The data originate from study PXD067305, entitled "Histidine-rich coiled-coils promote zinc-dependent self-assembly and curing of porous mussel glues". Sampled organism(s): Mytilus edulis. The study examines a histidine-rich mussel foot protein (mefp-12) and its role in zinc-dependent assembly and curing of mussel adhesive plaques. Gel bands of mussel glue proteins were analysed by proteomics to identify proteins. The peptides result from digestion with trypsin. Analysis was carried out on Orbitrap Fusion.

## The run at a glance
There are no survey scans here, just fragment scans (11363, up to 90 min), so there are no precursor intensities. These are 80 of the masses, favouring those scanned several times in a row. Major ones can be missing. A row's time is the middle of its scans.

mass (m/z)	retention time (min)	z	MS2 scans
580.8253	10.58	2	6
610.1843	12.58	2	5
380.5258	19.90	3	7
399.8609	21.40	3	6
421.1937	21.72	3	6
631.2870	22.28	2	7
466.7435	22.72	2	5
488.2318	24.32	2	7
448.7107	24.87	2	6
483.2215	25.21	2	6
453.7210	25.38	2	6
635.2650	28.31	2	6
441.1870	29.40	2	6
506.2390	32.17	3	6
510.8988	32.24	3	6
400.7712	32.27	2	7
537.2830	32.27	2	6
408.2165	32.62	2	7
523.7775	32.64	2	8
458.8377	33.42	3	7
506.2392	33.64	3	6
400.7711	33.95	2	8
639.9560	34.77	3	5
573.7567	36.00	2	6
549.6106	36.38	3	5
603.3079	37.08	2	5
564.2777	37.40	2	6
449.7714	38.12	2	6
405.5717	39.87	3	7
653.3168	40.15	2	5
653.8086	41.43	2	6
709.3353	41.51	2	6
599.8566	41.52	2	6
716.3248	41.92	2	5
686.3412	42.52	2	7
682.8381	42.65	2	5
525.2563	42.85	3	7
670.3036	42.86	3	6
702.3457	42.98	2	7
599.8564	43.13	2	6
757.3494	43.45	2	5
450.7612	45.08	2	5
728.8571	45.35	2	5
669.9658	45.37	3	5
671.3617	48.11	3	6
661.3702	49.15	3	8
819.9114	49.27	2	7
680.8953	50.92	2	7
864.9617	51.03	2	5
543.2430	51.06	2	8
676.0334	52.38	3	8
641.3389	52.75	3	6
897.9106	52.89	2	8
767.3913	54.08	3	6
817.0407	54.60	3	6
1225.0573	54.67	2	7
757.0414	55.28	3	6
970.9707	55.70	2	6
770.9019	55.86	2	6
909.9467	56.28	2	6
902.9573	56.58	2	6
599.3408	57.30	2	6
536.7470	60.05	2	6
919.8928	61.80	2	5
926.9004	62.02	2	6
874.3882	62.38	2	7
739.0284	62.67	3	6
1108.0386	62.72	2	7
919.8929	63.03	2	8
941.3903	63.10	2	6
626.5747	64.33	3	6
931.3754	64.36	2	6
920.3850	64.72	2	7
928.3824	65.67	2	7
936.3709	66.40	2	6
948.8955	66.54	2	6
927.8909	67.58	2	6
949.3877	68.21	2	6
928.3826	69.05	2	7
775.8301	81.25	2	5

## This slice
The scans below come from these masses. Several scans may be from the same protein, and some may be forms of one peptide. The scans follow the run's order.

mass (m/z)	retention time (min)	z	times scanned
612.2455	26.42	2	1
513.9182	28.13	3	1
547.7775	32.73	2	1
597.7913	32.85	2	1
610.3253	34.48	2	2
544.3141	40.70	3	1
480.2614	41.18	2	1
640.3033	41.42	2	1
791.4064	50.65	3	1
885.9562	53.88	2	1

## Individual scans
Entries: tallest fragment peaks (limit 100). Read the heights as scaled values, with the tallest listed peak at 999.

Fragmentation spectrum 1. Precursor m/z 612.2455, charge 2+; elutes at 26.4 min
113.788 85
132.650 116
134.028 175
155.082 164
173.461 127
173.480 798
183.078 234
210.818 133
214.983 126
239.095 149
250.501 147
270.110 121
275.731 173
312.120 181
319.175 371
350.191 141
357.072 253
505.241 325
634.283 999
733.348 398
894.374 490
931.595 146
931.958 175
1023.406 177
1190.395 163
ID: EAEC[+58.0055]VEADSGR
Posterior probability: 99%
Alternative assignments: none
Fragment matches: [(319.175, "y3"), (505.241, "y5"), (634.283, "y6"), (733.348, "y7"), (894.374, "y8"), (1023.406, "y9"), (183.078, "b2-18"), (312.120, "b3-18")]

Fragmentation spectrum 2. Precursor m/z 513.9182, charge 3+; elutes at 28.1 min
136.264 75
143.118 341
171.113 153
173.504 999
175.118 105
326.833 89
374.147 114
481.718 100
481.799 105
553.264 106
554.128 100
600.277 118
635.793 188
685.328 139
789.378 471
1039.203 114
ID: AVVASEGHPDDSLSR
Posterior probability: 90%
Alternative assignments: none
Fragment matches: [(175.118, "y1"), (789.378, "y7"), (600.277, "y11^2+"), (635.793, "y12^2+"), (685.328, "y13^2+"), (171.113, "b2"), (143.118, "a2")]

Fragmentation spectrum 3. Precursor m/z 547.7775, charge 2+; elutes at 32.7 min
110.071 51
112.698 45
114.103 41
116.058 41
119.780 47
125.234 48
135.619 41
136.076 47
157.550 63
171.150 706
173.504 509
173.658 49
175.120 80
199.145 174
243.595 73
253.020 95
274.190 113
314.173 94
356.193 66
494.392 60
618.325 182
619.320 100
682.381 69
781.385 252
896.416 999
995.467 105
ID: VVDYSQEVR
Posterior probability: 99%
Alternative assignments: none
Fragment matches: [(175.120, "y1"), (274.190, "y2"), (618.325, "y5"), (781.385, "y6"), (896.416, "y7"), (199.145, "b2"), (314.173, "b3"), (171.150, "a2"), (136.076, "Y immonium")]

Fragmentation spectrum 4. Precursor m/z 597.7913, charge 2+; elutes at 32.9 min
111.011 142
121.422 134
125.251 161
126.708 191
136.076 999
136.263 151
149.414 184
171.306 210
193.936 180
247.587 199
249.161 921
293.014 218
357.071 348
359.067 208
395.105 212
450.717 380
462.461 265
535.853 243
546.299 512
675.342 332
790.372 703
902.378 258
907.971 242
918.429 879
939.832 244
ID: YLQDESGLNR
Posterior probability: 90%
Alternative assignments: none
Fragment matches: [(546.299, "y5"), (675.342, "y6"), (790.372, "y7"), (918.429, "y8"), (450.717, "y8-18^2+"), (249.161, "a2"), (136.076, "Y immonium")]

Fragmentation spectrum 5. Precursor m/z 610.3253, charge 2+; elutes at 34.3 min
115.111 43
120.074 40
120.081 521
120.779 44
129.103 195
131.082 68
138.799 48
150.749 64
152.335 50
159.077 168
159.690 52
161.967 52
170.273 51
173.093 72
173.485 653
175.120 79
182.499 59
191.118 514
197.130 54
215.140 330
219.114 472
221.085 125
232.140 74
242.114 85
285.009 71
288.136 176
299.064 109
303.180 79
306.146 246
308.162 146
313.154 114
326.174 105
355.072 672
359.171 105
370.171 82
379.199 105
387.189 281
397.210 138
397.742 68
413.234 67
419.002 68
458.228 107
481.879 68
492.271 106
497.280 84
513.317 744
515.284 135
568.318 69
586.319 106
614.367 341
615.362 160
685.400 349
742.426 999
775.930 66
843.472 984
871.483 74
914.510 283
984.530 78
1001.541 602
ID: FASATGATPIAGR
Posterior probability: 99%
Alternative assignments: none
Fragment matches: [(175.120, "y1"), (232.140, "y2"), (303.180, "y3"), (513.317, "y5"), (614.367, "y6"), (685.400, "y7"), (742.426, "y8"), (843.472, "y9"), (914.510, "y10"), (1001.541, "y11"), (219.114, "b2"), (306.146, "b3"), (413.234, "y9-18^2+"), (492.271, "y11-18^2+"), (288.136, "b3-18"), (359.171, "b4-18"), (191.118, "a2"), (131.082, "internal AS-28"), (159.077, "internal AS"), (173.093, "internal AT"), (120.081, "F immonium")]

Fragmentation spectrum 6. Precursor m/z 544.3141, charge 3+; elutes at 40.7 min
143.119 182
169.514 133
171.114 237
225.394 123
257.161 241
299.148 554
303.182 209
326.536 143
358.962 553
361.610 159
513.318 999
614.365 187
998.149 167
Against scan 5, this peptide measures about 411.28 Da heavier. Recurring here: that scan's y3, y5 and y6.
ID: AVLKFASATGATPIAGR
Posterior probability: 90%
Alternative assignments: none
Fragment matches: [(303.182, "y3"), (513.318, "y5"), (257.161, "y5^2+"), (614.365, "y6"), (171.114, "b2"), (143.119, "a2")]

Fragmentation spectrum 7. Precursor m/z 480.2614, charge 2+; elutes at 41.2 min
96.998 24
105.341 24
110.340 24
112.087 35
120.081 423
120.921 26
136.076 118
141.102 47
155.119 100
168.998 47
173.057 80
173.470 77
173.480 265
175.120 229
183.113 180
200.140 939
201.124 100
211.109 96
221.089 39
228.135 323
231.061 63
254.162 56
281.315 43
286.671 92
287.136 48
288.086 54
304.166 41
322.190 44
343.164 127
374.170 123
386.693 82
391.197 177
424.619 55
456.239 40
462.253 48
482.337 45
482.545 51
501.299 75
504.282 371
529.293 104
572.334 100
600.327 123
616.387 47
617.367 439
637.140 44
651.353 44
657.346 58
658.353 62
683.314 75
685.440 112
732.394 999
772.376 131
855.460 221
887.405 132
ID: NIDLTVER
Posterior probability: 98%
Alternative assignments: none
Fragment matches: [(175.120, "y1"), (304.166, "y2"), (504.282, "y4"), (617.367, "y5"), (732.394, "y6"), (228.135, "b2"), (343.164, "b3"), (287.136, "y2-17"), (211.109, "b2-17"), (200.140, "a2"), (183.113, "internal TV-18"), (201.124, "internal TV"), (112.087, "R-17 immonium")]

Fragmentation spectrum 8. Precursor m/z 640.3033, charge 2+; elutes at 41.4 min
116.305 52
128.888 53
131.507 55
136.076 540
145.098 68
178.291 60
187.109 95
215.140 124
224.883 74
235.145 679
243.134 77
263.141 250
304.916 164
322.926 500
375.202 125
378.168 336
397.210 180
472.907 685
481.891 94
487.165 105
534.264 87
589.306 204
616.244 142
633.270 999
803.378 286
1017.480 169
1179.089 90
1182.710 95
ID: YVDVGIPC[+58.0055]NNK
Posterior probability: 99%
Alternative assignments: none
Fragment matches: [(375.202, "y3"), (633.270, "y5"), (803.378, "y7"), (1017.480, "y9"), (263.141, "b2"), (378.168, "b3"), (534.264, "b5"), (616.244, "y5-17"), (235.145, "a2"), (487.165, "internal PC[+58.0055]NN"), (136.076, "Y immonium")]

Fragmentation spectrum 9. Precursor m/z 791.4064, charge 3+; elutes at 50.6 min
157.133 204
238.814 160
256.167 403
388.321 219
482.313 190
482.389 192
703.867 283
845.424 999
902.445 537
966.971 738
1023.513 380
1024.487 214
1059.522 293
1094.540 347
ID: AIAAIENPADVC[+58.0055]VISARPYGQR
Posterior probability: 90%
Alternative assignments: none
Fragment matches: [(703.867, "y12^2+"), (845.424, "y15^2+"), (902.445, "y16^2+"), (966.971, "y17^2+"), (1023.513, "y18^2+"), (1094.540, "y20^2+"), (256.167, "b3"), (157.133, "a2")]

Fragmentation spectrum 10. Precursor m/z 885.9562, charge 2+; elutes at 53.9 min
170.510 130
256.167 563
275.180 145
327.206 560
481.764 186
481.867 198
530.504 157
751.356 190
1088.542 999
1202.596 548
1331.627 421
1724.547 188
ID: AIAAIENPADVC[+58.0055]VISAR
Posterior probability: 90%
Alternative assignments: none
Fragment matches: [(1088.542, "y10"), (1202.596, "y11"), (1331.627, "y12"), (256.167, "b3"), (327.206, "b4")]

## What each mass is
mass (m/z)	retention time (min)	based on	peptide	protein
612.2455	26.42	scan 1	EAEC[+58.0055]VEADSGR	-
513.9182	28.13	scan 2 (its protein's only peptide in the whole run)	AVVASEGHPDDSLSR	Zinc finger MYND domain-containing protein 12 (A0A8S3RBB4) (rests on one peptide)
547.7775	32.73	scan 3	VVDYSQEVR	Synaptic vesicle membrane protein VAT-1,Synaptic vesicle membrane protein VAT-1 homolog-like,Synaptic vesicle membrane protein VAT-1 homolog (A0A8S3VCN7)
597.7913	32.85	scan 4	YLQDESGLNR	SEPT2 (A0A8S3PX86)
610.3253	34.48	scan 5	FASATGATPIAGR	Small ribosomal subunit protein uS2 (A0A8S3QVR3)
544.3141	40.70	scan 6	AVLKFASATGATPIAGR	Small ribosomal subunit protein uS2 (A0A8S3QVR3)
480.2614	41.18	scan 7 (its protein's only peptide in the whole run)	NIDLTVER	SWIM-type domain-containing protein (A0A8S3QQN2) (rests on one peptide)
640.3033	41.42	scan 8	YVDVGIPC[+58.0055]NNK	Small ribosomal subunit protein uS2 (A0A8S3QVR3)
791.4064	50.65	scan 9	AIAAIENPADVC[+58.0055]VISARPYGQR	Small ribosomal subunit protein uS2 (A0A8S3QVR3)
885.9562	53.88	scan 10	AIAAIENPADVC[+58.0055]VISAR	Small ribosomal subunit protein uS2 (A0A8S3QVR3)

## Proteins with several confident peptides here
- Scans 5, 6, 8, 9 and 10: 5 peptides of Small ribosomal subunit protein uS2 (MEDL_14348, A0A8S3QVR3). These scans cover residues 31-69 and 123-133 of its 273 residues.